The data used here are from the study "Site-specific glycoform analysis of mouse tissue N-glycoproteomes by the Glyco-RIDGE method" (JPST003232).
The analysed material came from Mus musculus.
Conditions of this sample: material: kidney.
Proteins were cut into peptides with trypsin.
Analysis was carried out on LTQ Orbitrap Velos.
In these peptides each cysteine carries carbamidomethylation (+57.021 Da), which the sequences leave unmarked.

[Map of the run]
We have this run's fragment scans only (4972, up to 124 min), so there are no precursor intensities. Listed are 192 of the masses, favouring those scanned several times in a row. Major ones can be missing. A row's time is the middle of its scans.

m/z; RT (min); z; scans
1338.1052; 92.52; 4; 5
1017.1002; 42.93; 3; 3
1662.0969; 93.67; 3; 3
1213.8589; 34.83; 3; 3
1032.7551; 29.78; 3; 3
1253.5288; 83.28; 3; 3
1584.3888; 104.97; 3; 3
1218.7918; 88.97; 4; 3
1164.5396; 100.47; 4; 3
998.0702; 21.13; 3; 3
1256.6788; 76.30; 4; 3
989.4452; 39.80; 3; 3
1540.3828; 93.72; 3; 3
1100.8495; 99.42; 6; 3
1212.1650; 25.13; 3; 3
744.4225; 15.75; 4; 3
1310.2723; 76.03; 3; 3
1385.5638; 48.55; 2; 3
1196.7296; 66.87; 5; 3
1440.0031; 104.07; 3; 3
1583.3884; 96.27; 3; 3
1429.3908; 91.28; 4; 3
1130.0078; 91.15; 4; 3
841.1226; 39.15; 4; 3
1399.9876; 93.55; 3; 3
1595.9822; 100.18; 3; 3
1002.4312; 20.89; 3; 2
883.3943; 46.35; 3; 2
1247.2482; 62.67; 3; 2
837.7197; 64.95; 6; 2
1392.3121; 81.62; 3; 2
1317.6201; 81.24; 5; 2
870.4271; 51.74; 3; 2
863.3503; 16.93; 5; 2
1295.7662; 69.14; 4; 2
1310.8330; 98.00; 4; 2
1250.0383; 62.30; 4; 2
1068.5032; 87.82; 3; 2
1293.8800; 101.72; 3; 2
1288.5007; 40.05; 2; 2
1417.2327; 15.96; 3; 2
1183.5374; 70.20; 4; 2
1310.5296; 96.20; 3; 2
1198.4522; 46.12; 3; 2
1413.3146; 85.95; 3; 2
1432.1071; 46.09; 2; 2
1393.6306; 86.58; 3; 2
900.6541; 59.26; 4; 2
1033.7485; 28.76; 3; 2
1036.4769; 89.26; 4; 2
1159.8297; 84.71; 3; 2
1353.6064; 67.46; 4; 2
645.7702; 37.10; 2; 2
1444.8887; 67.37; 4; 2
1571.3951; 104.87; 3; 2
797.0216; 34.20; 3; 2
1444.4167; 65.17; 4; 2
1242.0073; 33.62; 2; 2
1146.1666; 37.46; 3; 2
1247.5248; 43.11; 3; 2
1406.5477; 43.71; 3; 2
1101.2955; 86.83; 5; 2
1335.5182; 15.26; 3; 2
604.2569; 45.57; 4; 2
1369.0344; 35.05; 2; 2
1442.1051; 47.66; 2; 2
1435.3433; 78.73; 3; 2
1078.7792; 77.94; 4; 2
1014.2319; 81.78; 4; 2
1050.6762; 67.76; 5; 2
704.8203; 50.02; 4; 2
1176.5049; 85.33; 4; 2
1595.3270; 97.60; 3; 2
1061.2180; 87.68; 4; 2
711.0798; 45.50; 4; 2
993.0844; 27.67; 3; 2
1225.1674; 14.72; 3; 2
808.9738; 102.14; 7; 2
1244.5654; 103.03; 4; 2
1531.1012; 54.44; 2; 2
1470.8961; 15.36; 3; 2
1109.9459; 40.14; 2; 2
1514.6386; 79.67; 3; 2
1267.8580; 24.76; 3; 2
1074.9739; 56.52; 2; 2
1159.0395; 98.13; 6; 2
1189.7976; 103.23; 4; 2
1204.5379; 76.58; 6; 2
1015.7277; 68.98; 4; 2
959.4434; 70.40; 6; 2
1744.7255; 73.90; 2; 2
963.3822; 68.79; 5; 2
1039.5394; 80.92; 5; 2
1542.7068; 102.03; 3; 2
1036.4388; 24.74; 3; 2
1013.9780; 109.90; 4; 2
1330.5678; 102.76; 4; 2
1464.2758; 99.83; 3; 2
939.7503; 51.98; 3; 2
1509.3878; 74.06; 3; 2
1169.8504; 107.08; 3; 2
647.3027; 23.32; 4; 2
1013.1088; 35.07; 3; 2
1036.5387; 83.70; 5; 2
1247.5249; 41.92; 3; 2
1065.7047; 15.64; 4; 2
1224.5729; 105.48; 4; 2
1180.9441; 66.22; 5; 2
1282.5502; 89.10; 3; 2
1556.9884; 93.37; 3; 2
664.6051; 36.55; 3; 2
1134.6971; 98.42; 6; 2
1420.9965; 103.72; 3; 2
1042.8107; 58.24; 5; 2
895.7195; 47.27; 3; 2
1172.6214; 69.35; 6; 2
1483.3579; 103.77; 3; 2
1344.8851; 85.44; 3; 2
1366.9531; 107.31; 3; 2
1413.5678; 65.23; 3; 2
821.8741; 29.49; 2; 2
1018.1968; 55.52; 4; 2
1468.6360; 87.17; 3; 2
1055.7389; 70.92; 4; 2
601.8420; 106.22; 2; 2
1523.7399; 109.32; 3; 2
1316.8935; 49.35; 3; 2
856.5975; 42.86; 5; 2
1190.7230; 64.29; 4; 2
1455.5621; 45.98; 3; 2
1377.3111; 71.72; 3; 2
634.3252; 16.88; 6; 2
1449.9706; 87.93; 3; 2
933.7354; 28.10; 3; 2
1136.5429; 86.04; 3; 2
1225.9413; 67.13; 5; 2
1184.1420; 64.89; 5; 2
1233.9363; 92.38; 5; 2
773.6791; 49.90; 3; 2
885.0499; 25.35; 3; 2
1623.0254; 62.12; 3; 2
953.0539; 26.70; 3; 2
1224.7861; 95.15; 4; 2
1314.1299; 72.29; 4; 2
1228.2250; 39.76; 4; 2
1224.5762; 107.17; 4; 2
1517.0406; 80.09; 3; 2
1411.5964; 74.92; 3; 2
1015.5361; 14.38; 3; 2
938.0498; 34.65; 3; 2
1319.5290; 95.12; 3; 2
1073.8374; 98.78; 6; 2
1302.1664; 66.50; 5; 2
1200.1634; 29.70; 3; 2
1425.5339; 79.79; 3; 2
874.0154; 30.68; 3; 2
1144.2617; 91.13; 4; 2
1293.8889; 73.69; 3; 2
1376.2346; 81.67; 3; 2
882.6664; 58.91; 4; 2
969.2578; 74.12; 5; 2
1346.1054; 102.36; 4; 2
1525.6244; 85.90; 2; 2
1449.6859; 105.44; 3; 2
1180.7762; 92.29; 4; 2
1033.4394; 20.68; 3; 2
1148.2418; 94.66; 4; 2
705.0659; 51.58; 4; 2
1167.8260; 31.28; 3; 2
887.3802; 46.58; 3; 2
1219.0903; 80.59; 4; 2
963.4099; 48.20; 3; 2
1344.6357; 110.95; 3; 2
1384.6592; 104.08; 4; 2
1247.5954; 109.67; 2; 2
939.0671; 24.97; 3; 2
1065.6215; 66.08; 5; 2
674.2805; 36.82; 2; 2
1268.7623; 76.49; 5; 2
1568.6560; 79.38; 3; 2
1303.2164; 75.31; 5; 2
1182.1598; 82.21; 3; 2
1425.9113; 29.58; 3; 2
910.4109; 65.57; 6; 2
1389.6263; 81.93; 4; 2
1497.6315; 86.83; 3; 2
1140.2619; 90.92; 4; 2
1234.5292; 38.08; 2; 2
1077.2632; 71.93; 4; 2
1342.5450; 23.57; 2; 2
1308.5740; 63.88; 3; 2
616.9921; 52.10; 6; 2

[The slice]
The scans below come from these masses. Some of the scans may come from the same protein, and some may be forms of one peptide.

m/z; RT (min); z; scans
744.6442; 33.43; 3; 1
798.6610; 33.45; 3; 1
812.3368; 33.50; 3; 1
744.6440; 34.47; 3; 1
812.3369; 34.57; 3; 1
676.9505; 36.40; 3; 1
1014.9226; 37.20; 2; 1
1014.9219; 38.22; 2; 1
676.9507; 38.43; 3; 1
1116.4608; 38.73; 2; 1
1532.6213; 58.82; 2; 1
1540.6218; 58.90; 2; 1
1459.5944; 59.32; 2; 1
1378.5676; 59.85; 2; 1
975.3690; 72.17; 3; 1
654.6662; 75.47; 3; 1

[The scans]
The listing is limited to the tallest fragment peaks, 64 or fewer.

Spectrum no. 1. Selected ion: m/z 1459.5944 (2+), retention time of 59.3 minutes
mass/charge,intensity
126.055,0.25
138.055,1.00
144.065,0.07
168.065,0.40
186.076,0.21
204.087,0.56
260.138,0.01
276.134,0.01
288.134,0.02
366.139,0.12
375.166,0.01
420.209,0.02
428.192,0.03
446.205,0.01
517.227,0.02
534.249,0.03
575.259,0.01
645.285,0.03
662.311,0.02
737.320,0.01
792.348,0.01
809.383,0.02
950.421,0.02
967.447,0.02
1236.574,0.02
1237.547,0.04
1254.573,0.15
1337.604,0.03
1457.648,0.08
Leading candidate: TWSAFQN(HexNAc5Hex4)GTDK
Confidence: very likely, 90%
Source protein: Low-density lipoprotein receptor-related protein 2 (Lrp2, A2ARV4)
Assigned peaks: 138.055 HexNAc fragment | 144.065 HexNAc fragment | 168.065 HexNAc-2H2O | 186.076 HexNAc-H2O | 204.087 HexNAc | 260.138 a2 | 276.134 internal FQ | 288.134 b2 | 366.139 HexHexNAc | 375.166 b3 | 420.209 y4 | 428.192 b4-H2O | 446.205 b4 | 517.227 y5-NH3 | 534.249 y5 | 575.259 b5-H2O | 645.285 y6-NH3 | 662.311 y6 | 792.348 y7-NH3 | 809.383 y7 | 950.421 y9-NH3 | 967.447 y9 | 1254.573 Y0 | 1457.648 Y1

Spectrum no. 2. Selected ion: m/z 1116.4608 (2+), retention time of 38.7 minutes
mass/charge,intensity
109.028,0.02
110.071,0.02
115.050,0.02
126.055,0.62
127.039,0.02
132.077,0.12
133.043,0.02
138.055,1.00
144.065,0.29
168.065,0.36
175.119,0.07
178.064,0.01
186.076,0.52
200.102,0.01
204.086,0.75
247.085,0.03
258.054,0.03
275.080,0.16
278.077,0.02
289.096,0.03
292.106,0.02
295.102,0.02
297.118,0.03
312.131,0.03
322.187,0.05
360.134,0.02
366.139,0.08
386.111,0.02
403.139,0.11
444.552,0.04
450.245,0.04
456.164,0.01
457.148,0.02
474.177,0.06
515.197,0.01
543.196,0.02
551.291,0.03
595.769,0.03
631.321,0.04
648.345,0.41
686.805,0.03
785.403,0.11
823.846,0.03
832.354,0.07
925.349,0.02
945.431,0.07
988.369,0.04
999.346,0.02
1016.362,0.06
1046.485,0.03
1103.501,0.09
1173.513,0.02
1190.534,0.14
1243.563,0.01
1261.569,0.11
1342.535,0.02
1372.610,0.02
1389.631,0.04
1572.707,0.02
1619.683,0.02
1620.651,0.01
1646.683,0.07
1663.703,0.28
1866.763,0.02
Leading candidate: NCQASGTCHPTQFR and O-linked sugar of composition HexNAc2Hex1 (+568.212 Da), position not fixed by the fragments
Confidence: very likely, 90%
Source protein: Low-density lipoprotein receptor-related protein 2 (Lrp2, A2ARV4)
Assigned peaks: 110.071 immonium H | 133.043 immonium C(cam) | 138.055 HexNAc fragment | 144.065 HexNAc fragment | 168.065 HexNAc-2H2O | 175.119 y1 | 186.076 HexNAc-H2O | 200.102 internal QA | 204.086 HexNAc | 247.085 a2 | 258.054 b2-NH3 | 275.080 b2 | 289.096 internal CQ | 322.187 y2 | 360.134 internal CQA | 366.139 HexHexNAc | 386.111 b3-NH3 | 403.139 b3 | 450.245 y3 | 456.164 b4-H2O | 457.148 b4-NH3 | 474.177 b4 | 543.196 b5-H2O | 551.291 y4 | 595.769 y10^2+ | 631.321 y5-NH3 | 648.345 y5 | 686.805 y12-NH3^2+ | 785.403 y6 | 832.354 Y0^2+ | 945.431 y7 | 988.369 a9 | 999.346 b9-NH3 | 1016.362 b9 | 1046.485 y8 | 1103.501 y9 | 1173.513 y10-NH3 | 1190.534 y10 | 1243.563 y11-H2O | 1261.569 y11 | 1342.535 b12 | 1372.610 y12-NH3 | 1389.631 y12 | 1663.703 Y0

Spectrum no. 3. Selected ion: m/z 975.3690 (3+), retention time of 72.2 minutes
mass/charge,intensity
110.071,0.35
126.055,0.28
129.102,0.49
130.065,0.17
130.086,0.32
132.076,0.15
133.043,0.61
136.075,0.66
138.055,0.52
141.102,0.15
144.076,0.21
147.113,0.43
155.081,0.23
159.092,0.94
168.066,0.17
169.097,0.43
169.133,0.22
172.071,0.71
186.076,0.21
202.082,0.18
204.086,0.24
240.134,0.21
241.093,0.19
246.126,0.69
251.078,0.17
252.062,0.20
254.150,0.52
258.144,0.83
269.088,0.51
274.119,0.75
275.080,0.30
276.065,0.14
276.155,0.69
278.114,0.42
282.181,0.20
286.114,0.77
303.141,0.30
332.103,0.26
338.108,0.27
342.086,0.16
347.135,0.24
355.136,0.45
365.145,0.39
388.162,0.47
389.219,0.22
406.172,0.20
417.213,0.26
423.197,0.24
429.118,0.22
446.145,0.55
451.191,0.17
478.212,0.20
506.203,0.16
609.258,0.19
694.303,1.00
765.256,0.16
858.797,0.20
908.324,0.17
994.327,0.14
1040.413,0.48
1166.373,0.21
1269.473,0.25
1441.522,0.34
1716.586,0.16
Leading candidate: NGNCIYNSWVCDGDNDCRDMSDEK
Confidence: near certain, 99%
Source protein: Low-density lipoprotein receptor-related protein 2 (Lrp2, A2ARV4)
Assigned peaks: 129.102 y1-H2O | 130.086 y1-NH3 | 133.043 immonium C(cam) | 136.075 immonium Y | 144.076 a2 | 147.113 y1 | 159.092 immonium W | 172.071 b2 | 258.144 y2-H2O | 269.088 b3-NH3 | 276.155 y2 | 286.114 b3 | 332.103 internal GNC | 347.135 internal YNS-H2O | 365.145 internal YNS | 388.162 internal NCI | 429.118 b4-NH3 | 446.145 b4 | 478.212 y4 | 609.258 y5 | 858.797 y14^2+ | 908.324 y15^2+ | 1040.413 y8 | 1269.473 y10 | 1441.522 y12 | 1716.586 y14

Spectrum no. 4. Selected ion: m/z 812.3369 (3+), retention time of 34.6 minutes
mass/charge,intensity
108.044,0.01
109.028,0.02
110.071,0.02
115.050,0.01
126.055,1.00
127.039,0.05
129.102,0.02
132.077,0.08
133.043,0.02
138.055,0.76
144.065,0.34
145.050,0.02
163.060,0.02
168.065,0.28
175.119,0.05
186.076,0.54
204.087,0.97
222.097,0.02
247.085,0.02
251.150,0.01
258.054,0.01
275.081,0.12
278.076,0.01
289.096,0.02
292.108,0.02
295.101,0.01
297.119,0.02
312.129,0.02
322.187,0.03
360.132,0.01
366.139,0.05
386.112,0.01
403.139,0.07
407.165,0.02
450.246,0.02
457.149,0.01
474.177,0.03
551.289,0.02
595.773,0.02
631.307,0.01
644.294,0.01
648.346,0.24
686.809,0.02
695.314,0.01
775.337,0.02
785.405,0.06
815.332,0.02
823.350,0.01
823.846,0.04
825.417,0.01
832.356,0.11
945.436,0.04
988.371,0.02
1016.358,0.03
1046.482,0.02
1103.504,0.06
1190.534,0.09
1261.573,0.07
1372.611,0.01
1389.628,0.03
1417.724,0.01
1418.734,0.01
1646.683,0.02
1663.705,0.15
Leading candidate: NCQASGTCHPTQFR + O-linked sugar of composition HexNAc3Hex1 (+771.291 Da) (site open)
Confidence: very likely, 90%
Source protein: Low-density lipoprotein receptor-related protein 2 (Lrp2, A2ARV4)
Assigned peaks: 110.071 immonium H | 133.043 immonium C(cam) | 138.055 HexNAc fragment | 144.065 HexNAc fragment | 168.065 HexNAc-2H2O | 175.119 y1 | 186.076 HexNAc-H2O | 204.087 HexNAc | 247.085 a2 | 258.054 b2-NH3 | 275.081 b2 | 289.096 internal CQ | 322.187 y2 | 360.132 internal CQA | 366.139 HexHexNAc | 386.112 b3-NH3 | 403.139 b3 | 450.246 y3 | 457.149 b4-NH3 | 474.177 b4 | 551.289 y4 | 595.773 y10^2+ | 648.346 y5 | 686.809 y12-NH3^2+ | 695.314 y12^2+ | 775.337 y13^2+ | 785.405 y6 | 832.356 Y0^2+ | 945.436 y7 | 988.371 a9 | 1016.358 b9 | 1046.482 y8 | 1103.504 y9 | 1190.534 y10 | 1261.573 y11 | 1372.611 y12-NH3 | 1389.628 y12 | 1663.705 Y0

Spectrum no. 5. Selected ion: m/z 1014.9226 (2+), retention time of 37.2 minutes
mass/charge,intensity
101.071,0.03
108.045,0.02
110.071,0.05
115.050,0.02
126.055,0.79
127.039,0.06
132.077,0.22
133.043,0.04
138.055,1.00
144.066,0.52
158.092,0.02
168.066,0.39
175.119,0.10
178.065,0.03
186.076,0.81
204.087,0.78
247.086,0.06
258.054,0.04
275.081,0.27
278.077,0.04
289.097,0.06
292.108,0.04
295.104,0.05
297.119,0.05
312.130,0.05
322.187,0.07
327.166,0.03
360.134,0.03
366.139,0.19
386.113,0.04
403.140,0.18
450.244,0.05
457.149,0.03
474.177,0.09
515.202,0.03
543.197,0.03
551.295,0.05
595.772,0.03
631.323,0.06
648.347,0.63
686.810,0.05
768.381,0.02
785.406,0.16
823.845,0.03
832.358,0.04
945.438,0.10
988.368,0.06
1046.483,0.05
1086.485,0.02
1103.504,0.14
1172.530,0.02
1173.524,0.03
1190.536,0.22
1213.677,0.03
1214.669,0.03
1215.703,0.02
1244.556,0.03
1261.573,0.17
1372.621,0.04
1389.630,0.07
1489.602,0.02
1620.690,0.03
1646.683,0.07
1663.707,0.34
Leading candidate: NCQASGTCHPTQFR with O-linked sugar of composition HexNAc1Hex1 (+365.132 Da); the site is not settled
Confidence: very likely, 90%
Source protein: Low-density lipoprotein receptor-related protein 2 (Lrp2, A2ARV4)
Assigned peaks: 101.071 immonium Q | 110.071 immonium H | 133.043 immonium C(cam) | 138.055 HexNAc fragment | 144.066 HexNAc fragment | 158.092 y1-NH3 | 168.066 HexNAc-2H2O | 175.119 y1 | 186.076 HexNAc-H2O | 204.087 HexNAc | 247.086 a2 | 258.054 b2-NH3 | 275.081 b2 | 289.097 internal CQ | 322.187 y2 | 327.166 internal PTQ | 360.134 internal CQA | 366.139 HexHexNAc | 386.113 b3-NH3 | 403.140 b3 | 450.244 y3 | 457.149 b4-NH3 | 474.177 b4 | 543.197 b5-H2O | 551.295 y4 | 595.772 y10^2+ | 631.323 y5-NH3 | 648.347 y5 | 686.810 y12-NH3^2+ | 768.381 y6-NH3 | 785.406 y6 | 832.358 Y0^2+ | 945.438 y7 | 1046.483 y8 | 1086.485 y9-NH3 | 1103.504 y9 | 1172.530 y10-H2O | 1190.536 y10 | 1244.556 y11-NH3 | 1261.573 y11 | 1389.630 y12 | 1489.602 b13 | 1663.707 Y0

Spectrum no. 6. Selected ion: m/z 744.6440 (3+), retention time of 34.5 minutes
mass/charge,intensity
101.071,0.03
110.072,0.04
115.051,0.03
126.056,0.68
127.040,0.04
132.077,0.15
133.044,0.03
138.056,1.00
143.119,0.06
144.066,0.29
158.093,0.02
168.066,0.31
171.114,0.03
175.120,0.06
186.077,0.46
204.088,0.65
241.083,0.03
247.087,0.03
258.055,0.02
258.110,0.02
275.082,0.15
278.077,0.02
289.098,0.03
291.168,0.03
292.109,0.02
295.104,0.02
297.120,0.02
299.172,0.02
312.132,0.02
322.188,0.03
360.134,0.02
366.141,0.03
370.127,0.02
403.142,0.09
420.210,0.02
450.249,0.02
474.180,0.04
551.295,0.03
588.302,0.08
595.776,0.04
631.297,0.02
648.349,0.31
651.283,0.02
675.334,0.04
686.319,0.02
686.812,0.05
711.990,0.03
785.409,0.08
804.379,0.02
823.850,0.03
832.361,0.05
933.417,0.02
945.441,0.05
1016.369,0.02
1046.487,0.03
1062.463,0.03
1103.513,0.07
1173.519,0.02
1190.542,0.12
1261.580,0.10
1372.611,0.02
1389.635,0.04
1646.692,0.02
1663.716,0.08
Leading candidate: NCQASGTCHPTQFR with O-linked sugar of composition HexNAc2Hex1 (+568.212 Da) (unlocalised)
Confidence: very likely, 90%
Source protein: Low-density lipoprotein receptor-related protein 2 (Lrp2, A2ARV4)
Assigned peaks: 101.071 immonium Q | 110.072 immonium H | 133.044 immonium C(cam) | 138.056 HexNAc fragment | 144.066 HexNAc fragment | 158.093 y1-NH3 | 168.066 HexNAc-2H2O | 175.120 y1 | 186.077 HexNAc-H2O | 204.088 HexNAc | 247.087 a2 | 258.055 b2-NH3 | 275.082 b2 | 289.098 internal CQ | 322.188 y2 | 360.134 internal CQA | 366.141 HexHexNAc | 403.142 b3 | 450.249 y3 | 474.180 b4 | 551.295 y4 | 595.776 y10^2+ | 631.297 y11^2+ | 648.349 y5 | 686.319 y12-H2O^2+ | 686.812 y12-NH3^2+ | 785.409 y6 | 832.361 Y0^2+ | 945.441 y7 | 1016.369 b9 | 1046.487 y8 | 1103.513 y9 | 1173.519 y10-NH3 | 1190.542 y10 | 1261.580 y11 | 1372.611 y12-NH3 | 1389.635 y12 | 1663.716 Y0

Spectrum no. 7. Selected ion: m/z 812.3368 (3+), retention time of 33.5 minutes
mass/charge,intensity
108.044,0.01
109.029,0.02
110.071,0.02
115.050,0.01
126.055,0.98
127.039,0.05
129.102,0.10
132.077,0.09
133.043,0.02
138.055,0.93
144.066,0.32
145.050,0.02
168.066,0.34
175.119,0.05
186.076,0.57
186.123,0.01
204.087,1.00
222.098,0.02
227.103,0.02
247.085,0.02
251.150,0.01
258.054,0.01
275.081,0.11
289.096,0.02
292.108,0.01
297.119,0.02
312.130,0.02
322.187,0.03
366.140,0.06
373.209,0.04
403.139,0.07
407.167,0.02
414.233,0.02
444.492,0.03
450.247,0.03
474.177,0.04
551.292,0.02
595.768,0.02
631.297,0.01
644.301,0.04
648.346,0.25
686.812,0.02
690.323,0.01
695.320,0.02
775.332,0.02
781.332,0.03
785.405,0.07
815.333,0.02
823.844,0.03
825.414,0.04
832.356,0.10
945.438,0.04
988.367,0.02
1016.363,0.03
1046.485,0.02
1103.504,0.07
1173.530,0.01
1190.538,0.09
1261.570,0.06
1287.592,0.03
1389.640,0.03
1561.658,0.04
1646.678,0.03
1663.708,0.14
Leading candidate: NCQASGTCHPTQFR + O-linked sugar of composition HexNAc3Hex1 (+771.291 Da) (site open)
Confidence: very likely, 90%
Source protein: Low-density lipoprotein receptor-related protein 2 (Lrp2, A2ARV4)
Assigned peaks: 110.071 immonium H | 133.043 immonium C(cam) | 138.055 HexNAc fragment | 144.066 HexNAc fragment | 168.066 HexNAc-2H2O | 175.119 y1 | 186.076 HexNAc-H2O | 204.087 HexNAc | 247.085 a2 | 258.054 b2-NH3 | 275.081 b2 | 289.096 internal CQ | 322.187 y2 | 366.140 HexHexNAc | 403.139 b3 | 450.247 y3 | 474.177 b4 | 551.292 y4 | 595.768 y10^2+ | 631.297 y11^2+ | 648.346 y5 | 686.812 y12-NH3^2+ | 695.320 y12^2+ | 775.332 y13^2+ | 785.405 y6 | 832.356 Y0^2+ | 945.438 y7 | 988.367 a9 | 1016.363 b9 | 1046.485 y8 | 1103.504 y9 | 1190.538 y10 | 1261.570 y11 | 1389.640 y12 | 1663.708 Y0

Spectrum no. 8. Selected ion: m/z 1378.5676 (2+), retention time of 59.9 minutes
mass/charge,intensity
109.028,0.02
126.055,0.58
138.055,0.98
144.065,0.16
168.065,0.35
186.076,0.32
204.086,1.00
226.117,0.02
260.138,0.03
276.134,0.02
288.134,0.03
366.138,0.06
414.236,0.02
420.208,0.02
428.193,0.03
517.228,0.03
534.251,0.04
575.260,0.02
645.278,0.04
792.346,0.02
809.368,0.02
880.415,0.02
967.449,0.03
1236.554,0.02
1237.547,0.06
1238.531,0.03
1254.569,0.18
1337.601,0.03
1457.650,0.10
Leading candidate: TWSAFQN(HexNAc5Hex3)GTDK
Confidence: very likely, 90%
Source protein: Low-density lipoprotein receptor-related protein 2 (Lrp2, A2ARV4)
Assigned peaks: 138.055 HexNAc fragment | 144.065 HexNAc fragment | 168.065 HexNAc-2H2O | 186.076 HexNAc-H2O | 204.086 HexNAc | 260.138 a2 | 276.134 internal FQ | 288.134 b2 | 366.138 HexHexNAc | 420.208 y4 | 428.193 b4-H2O | 517.228 y5-NH3 | 534.251 y5 | 575.260 b5-H2O | 645.278 y6-NH3 | 792.346 y7-NH3 | 880.415 y8 | 967.449 y9 | 1254.569 Y0 | 1457.650 Y1

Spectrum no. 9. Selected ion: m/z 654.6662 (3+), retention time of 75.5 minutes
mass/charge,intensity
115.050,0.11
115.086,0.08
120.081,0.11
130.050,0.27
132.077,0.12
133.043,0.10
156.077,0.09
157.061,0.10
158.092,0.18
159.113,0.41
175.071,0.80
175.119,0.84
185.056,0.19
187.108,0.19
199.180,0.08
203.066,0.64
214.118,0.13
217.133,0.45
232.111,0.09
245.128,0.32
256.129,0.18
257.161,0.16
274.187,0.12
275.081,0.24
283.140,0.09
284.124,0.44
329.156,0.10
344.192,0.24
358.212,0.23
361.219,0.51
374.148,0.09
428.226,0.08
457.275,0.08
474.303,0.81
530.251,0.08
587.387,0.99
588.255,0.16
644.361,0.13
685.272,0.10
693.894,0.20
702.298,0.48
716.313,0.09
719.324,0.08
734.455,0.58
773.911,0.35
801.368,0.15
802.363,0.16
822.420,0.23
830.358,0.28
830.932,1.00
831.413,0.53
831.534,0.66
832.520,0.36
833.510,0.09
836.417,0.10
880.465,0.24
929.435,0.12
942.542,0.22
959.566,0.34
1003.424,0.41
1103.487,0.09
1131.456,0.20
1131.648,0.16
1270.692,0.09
Leading candidate: DSVNCVRGDQPFLISVR
Confidence: near certain, 99%
Source protein: Low-density lipoprotein receptor-related protein 2 (Lrp2, A2ARV4)
Assigned peaks: 120.081 immonium F | 133.043 immonium C(cam) | 158.092 y1-NH3 | 159.113 internal SV-CO | 175.071 a2 | 175.119 y1 | 185.056 b2-H2O | 187.108 internal SV | 203.066 b2 | 214.118 internal VN | 217.133 internal PF-CO | 245.128 internal PF | 257.161 y2-NH3 | 274.187 y2 | 275.081 internal NC | 284.124 b3-H2O | 329.156 internal RGD | 344.192 y3-NH3 | 358.212 internal PFL | 361.219 y3 | 374.148 internal VNC | 428.226 internal VRGD | 457.275 y4-NH3 | 474.303 y4 | 530.251 internal NCVR | 587.387 y5 | 644.361 y11^2+ | 693.894 y12^2+ | 734.455 y6 | 773.911 y13^2+ | 822.420 y14-NH3^2+ | 830.932 y14^2+ | 880.465 y15^2+ | 942.542 y8-NH3 | 959.566 y8 | 1003.424 b9 | 1270.692 y11-NH3

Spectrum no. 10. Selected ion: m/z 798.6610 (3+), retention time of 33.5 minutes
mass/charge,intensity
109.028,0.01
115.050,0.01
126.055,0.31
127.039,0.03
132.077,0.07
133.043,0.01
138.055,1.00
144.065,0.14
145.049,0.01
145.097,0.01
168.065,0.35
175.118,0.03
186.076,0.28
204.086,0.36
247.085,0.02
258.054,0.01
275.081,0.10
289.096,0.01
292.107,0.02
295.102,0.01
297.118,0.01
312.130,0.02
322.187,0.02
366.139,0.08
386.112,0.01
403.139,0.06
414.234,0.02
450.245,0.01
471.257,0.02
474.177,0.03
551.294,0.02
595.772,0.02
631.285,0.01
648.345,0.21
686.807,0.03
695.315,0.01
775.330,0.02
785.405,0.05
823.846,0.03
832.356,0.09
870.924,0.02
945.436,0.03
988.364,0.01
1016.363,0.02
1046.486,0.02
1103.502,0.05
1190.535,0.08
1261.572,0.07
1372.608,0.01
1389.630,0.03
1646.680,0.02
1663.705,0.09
Leading candidate: NCQASGTCHPTQFR plus O-linked sugar of composition HexNAc2Hex2 (+730.264 Da), site not determined
Confidence: very likely, 90%
Source protein: Low-density lipoprotein receptor-related protein 2 (Lrp2, A2ARV4)
Assigned peaks: 133.043 immonium C(cam) | 138.055 HexNAc fragment | 144.065 HexNAc fragment | 168.065 HexNAc-2H2O | 175.118 y1 | 186.076 HexNAc-H2O | 204.086 HexNAc | 247.085 a2 | 258.054 b2-NH3 | 275.081 b2 | 289.096 internal CQ | 322.187 y2 | 366.139 HexHexNAc | 386.112 b3-NH3 | 403.139 b3 | 450.245 y3 | 474.177 b4 | 551.294 y4 | 595.772 y10^2+ | 631.285 y11^2+ | 648.345 y5 | 686.807 y12-NH3^2+ | 695.315 y12^2+ | 775.330 y13^2+ | 785.405 y6 | 832.356 Y0^2+ | 945.436 y7 | 988.364 a9 | 1016.363 b9 | 1046.486 y8 | 1103.502 y9 | 1190.535 y10 | 1261.572 y11 | 1372.608 y12-NH3 | 1389.630 y12 | 1663.705 Y0

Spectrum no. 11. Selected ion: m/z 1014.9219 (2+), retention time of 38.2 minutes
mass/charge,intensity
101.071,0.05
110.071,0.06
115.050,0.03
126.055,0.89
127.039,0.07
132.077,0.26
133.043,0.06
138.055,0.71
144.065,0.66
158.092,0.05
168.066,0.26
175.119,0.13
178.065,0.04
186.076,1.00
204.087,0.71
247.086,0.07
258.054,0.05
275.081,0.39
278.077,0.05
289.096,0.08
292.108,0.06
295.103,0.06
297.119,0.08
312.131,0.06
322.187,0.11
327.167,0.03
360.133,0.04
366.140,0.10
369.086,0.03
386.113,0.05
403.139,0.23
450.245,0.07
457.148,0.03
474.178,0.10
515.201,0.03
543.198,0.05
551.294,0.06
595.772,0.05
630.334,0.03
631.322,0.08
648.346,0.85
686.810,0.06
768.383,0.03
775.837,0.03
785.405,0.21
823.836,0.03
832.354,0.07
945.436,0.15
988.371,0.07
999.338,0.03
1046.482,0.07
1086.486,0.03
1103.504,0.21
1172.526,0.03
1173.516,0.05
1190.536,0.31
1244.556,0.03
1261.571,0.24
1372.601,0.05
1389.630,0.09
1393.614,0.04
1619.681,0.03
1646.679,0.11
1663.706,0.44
Leading candidate: NCQASGTCHPTQFR with O-linked sugar of composition HexNAc1Hex1 (+365.132 Da); the site is not settled
Confidence: very likely, 90%
Source protein: Low-density lipoprotein receptor-related protein 2 (Lrp2, A2ARV4)
Assigned peaks: 101.071 immonium Q | 110.071 immonium H | 133.043 immonium C(cam) | 138.055 HexNAc fragment | 144.065 HexNAc fragment | 158.092 y1-NH3 | 168.066 HexNAc-2H2O | 175.119 y1 | 186.076 HexNAc-H2O | 204.087 HexNAc | 247.086 a2 | 258.054 b2-NH3 | 275.081 b2 | 289.096 internal CQ | 322.187 y2 | 327.167 internal PTQ | 360.133 internal CQA | 366.140 HexHexNAc | 386.113 b3-NH3 | 403.139 b3 | 450.245 y3 | 457.148 b4-NH3 | 474.178 b4 | 543.198 b5-H2O | 551.294 y4 | 595.772 y10^2+ | 630.334 y5-H2O | 631.322 y5-NH3 | 648.346 y5 | 686.810 y12-NH3^2+ | 768.383 y6-NH3 | 785.405 y6 | 832.354 Y0^2+ | 945.436 y7 | 999.338 b9-NH3 | 1046.482 y8 | 1086.486 y9-NH3 | 1103.504 y9 | 1172.526 y10-H2O | 1173.516 y10-NH3 | 1190.536 y10 | 1244.556 y11-NH3 | 1261.571 y11 | 1372.601 y12-NH3 | 1389.630 y12 | 1663.706 Y0

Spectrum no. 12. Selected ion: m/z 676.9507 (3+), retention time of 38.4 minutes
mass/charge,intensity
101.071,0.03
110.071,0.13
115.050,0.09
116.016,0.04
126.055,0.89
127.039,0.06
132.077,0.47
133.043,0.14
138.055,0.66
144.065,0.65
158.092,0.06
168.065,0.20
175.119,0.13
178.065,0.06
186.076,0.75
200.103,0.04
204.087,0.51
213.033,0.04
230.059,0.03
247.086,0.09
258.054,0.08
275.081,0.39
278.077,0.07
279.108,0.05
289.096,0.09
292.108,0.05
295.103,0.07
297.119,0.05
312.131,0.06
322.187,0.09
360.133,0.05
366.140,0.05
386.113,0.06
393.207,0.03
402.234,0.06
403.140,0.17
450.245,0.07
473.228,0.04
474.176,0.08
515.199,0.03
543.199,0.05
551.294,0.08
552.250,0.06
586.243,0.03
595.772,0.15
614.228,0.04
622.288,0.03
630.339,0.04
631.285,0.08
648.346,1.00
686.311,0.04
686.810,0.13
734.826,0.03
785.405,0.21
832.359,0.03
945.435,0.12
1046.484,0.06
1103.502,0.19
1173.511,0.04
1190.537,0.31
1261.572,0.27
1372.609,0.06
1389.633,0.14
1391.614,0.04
Leading candidate: NCQASGTCHPTQFR with O-linked sugar of composition HexNAc1Hex1 (+365.132 Da) (unlocalised)
Confidence: very likely, 90%
Source protein: Low-density lipoprotein receptor-related protein 2 (Lrp2, A2ARV4)
Assigned peaks: 101.071 immonium Q | 110.071 immonium H | 133.043 immonium C(cam) | 138.055 HexNAc fragment | 144.065 HexNAc fragment | 158.092 y1-NH3 | 168.065 HexNAc-2H2O | 175.119 y1 | 186.076 HexNAc-H2O | 200.103 internal QA | 204.087 HexNAc | 247.086 a2 | 258.054 b2-NH3 | 275.081 b2 | 289.096 internal CQ | 322.187 y2 | 360.133 internal CQA | 366.140 HexHexNAc | 386.113 b3-NH3 | 393.207 y6^2+ | 403.140 b3 | 450.245 y3 | 474.176 b4 | 543.199 b5-H2O | 551.294 y4 | 552.250 y9^2+ | 595.772 y10^2+ | 622.288 y11-H2O^2+ | 630.339 y5-H2O | 631.285 y11^2+ | 648.346 y5 | 686.311 y12-H2O^2+ | 686.810 y12-NH3^2+ | 785.405 y6 | 832.359 Y0^2+ | 945.435 y7 | 1046.484 y8 | 1103.502 y9 | 1173.511 y10-NH3 | 1190.537 y10 | 1261.572 y11 | 1372.609 y12-NH3 | 1389.633 y12

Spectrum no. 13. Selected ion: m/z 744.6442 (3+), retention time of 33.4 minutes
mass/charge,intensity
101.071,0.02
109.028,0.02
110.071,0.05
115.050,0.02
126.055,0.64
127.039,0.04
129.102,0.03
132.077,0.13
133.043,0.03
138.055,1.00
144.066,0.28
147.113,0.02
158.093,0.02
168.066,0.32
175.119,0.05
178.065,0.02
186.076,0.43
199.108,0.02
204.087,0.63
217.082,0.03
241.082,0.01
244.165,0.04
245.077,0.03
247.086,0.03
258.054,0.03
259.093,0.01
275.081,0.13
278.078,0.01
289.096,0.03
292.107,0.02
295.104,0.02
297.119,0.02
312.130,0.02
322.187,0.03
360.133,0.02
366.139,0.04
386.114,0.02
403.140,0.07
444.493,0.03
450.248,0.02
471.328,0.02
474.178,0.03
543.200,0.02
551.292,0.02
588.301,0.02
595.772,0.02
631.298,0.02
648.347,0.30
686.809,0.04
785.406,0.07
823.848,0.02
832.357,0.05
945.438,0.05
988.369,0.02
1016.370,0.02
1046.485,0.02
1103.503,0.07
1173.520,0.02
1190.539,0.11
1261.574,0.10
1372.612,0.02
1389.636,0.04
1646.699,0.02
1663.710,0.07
Leading candidate: NCQASGTCHPTQFR with O-linked sugar of composition HexNAc2Hex1 (+568.212 Da); the site is not settled
Confidence: very likely, 90%
Source protein: Low-density lipoprotein receptor-related protein 2 (Lrp2, A2ARV4)
Assigned peaks: 101.071 immonium Q | 110.071 immonium H | 133.043 immonium C(cam) | 138.055 HexNAc fragment | 144.066 HexNAc fragment | 158.093 y1-NH3 | 168.066 HexNAc-2H2O | 175.119 y1 | 186.076 HexNAc-H2O | 199.108 internal PT | 204.087 HexNAc | 247.086 a2 | 258.054 b2-NH3 | 275.081 b2 | 289.096 internal CQ | 322.187 y2 | 360.133 internal CQA | 366.139 HexHexNAc | 386.114 b3-NH3 | 403.140 b3 | 450.248 y3 | 474.178 b4 | 543.200 b5-H2O | 551.292 y4 | 595.772 y10^2+ | 631.298 y11^2+ | 648.347 y5 | 686.809 y12-NH3^2+ | 785.406 y6 | 832.357 Y0^2+ | 945.438 y7 | 988.369 a9 | 1016.370 b9 | 1046.485 y8 | 1103.503 y9 | 1173.520 y10-NH3 | 1190.539 y10 | 1261.574 y11 | 1372.612 y12-NH3 | 1389.636 y12 | 1663.710 Y0

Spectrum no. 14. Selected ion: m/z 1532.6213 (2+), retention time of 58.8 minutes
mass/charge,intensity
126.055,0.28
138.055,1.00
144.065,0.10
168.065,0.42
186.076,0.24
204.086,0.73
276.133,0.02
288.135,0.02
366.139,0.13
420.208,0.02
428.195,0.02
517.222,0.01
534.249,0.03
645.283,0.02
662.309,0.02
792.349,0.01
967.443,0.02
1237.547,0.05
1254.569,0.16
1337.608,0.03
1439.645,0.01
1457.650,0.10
Leading candidate: TWSAFQNGTDK with an N-glycan of about 1810 Da, composition not settled
Confidence: very likely, 90%
Source protein: Low-density lipoprotein receptor-related protein 2 (Lrp2, A2ARV4)
Assigned peaks: 138.055 HexNAc fragment | 144.065 HexNAc fragment | 168.065 HexNAc-2H2O | 186.076 HexNAc-H2O | 204.086 HexNAc | 276.133 internal FQ | 288.135 b2 | 366.139 HexHexNAc | 420.208 y4 | 428.195 b4-H2O | 517.222 y5-NH3 | 534.249 y5 | 645.283 y6-NH3 | 662.309 y6 | 792.349 y7-NH3 | 967.443 y9 | 1254.569 Y0 | 1457.650 Y1

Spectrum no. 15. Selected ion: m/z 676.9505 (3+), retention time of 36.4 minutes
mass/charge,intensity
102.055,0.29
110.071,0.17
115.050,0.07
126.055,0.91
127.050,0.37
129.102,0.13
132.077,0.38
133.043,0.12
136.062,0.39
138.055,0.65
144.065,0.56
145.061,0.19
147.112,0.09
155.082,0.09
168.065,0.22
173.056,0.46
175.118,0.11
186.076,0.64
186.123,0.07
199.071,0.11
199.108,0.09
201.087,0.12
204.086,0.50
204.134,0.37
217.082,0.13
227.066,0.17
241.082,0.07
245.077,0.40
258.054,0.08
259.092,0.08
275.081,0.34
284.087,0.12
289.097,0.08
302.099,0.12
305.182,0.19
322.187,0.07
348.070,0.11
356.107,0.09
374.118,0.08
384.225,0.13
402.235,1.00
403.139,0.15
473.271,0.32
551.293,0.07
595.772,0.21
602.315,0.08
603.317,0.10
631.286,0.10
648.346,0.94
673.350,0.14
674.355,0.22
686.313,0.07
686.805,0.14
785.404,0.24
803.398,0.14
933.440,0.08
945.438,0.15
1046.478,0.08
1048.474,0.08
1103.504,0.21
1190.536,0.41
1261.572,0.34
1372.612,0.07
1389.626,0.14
Leading candidate: no peptide assigned

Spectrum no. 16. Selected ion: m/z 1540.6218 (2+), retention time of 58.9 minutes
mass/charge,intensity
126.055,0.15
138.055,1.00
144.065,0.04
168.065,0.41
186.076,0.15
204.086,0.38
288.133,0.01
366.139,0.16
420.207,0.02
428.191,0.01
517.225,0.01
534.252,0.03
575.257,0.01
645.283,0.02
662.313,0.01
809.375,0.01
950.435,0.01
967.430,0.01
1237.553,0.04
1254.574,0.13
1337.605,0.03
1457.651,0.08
Leading candidate: TWSAFQN(HexNAc5Hex5)GTDK
Confidence: very likely, 90%
Source protein: Low-density lipoprotein receptor-related protein 2 (Lrp2, A2ARV4)
Assigned peaks: 138.055 HexNAc fragment | 144.065 HexNAc fragment | 168.065 HexNAc-2H2O | 186.076 HexNAc-H2O | 204.086 HexNAc | 288.133 b2 | 366.139 HexHexNAc | 420.207 y4 | 428.191 b4-H2O | 517.225 y5-NH3 | 534.252 y5 | 575.257 b5-H2O | 645.283 y6-NH3 | 662.313 y6 | 809.375 y7 | 950.435 y9-NH3 | 967.430 y9 | 1254.574 Y0 | 1457.651 Y1

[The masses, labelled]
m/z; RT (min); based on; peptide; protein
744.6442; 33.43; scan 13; NCQASGTCHPTQFR with O-linked sugar of composition HexNAc2Hex1 (+568.212 Da) (unlocalised); Lrp2
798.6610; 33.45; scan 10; NCQASGTCHPTQFR plus O-linked sugar of composition HexNAc2Hex2 (+730.264 Da), site not determined; Lrp2
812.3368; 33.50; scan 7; NCQASGTCHPTQFR, carrying O-linked sugar of composition HexNAc3Hex1 (+771.291 Da) at an undetermined site; Lrp2
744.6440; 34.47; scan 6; NCQASGTCHPTQFR with O-linked sugar of composition HexNAc2Hex1 (+568.212 Da) (unlocalised); Lrp2
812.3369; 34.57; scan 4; NCQASGTCHPTQFR plus O-linked sugar of composition HexNAc3Hex1 (+771.291 Da), site not determined; Lrp2
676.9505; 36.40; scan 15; no label; -
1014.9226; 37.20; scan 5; NCQASGTCHPTQFR plus O-linked sugar of composition HexNAc1Hex1 (+365.132 Da), site not determined; Lrp2
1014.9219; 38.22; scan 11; NCQASGTCHPTQFR with O-linked sugar of composition HexNAc1Hex1 (+365.132 Da) (unlocalised); Lrp2
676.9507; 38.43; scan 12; NCQASGTCHPTQFR with O-linked sugar of composition HexNAc1Hex1 (+365.132 Da); the site is not settled; Lrp2
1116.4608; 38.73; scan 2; NCQASGTCHPTQFR + O-linked sugar of composition HexNAc2Hex1 (+568.212 Da) (site open); Lrp2
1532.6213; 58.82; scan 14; TWSAFQNGTDK plus an N-glycan near 1810 Da; its composition is open; Lrp2
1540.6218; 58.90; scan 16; TWSAFQN(HexNAc5Hex5)GTDK; Lrp2
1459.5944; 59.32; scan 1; TWSAFQN(HexNAc5Hex4)GTDK; Lrp2
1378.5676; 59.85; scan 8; TWSAFQN(HexNAc5Hex3)GTDK; Lrp2
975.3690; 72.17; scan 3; NGNCIYNSWVCDGDNDCRDMSDEK; Lrp2
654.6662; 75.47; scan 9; DSVNCVRGDQPFLISVR; Lrp2

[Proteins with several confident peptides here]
- Scans 1, 2, 3, 4, 5, 6, 7, 8, 9, 10, 11, 12, 13, 14 and 16: 4 peptides of Low-density lipoprotein receptor-related protein 2 (Lrp2, A2ARV4). These scans cover residues 1143-1156, 1281-1304, 1491-1501 and 1737-1753 of its 4660 residues.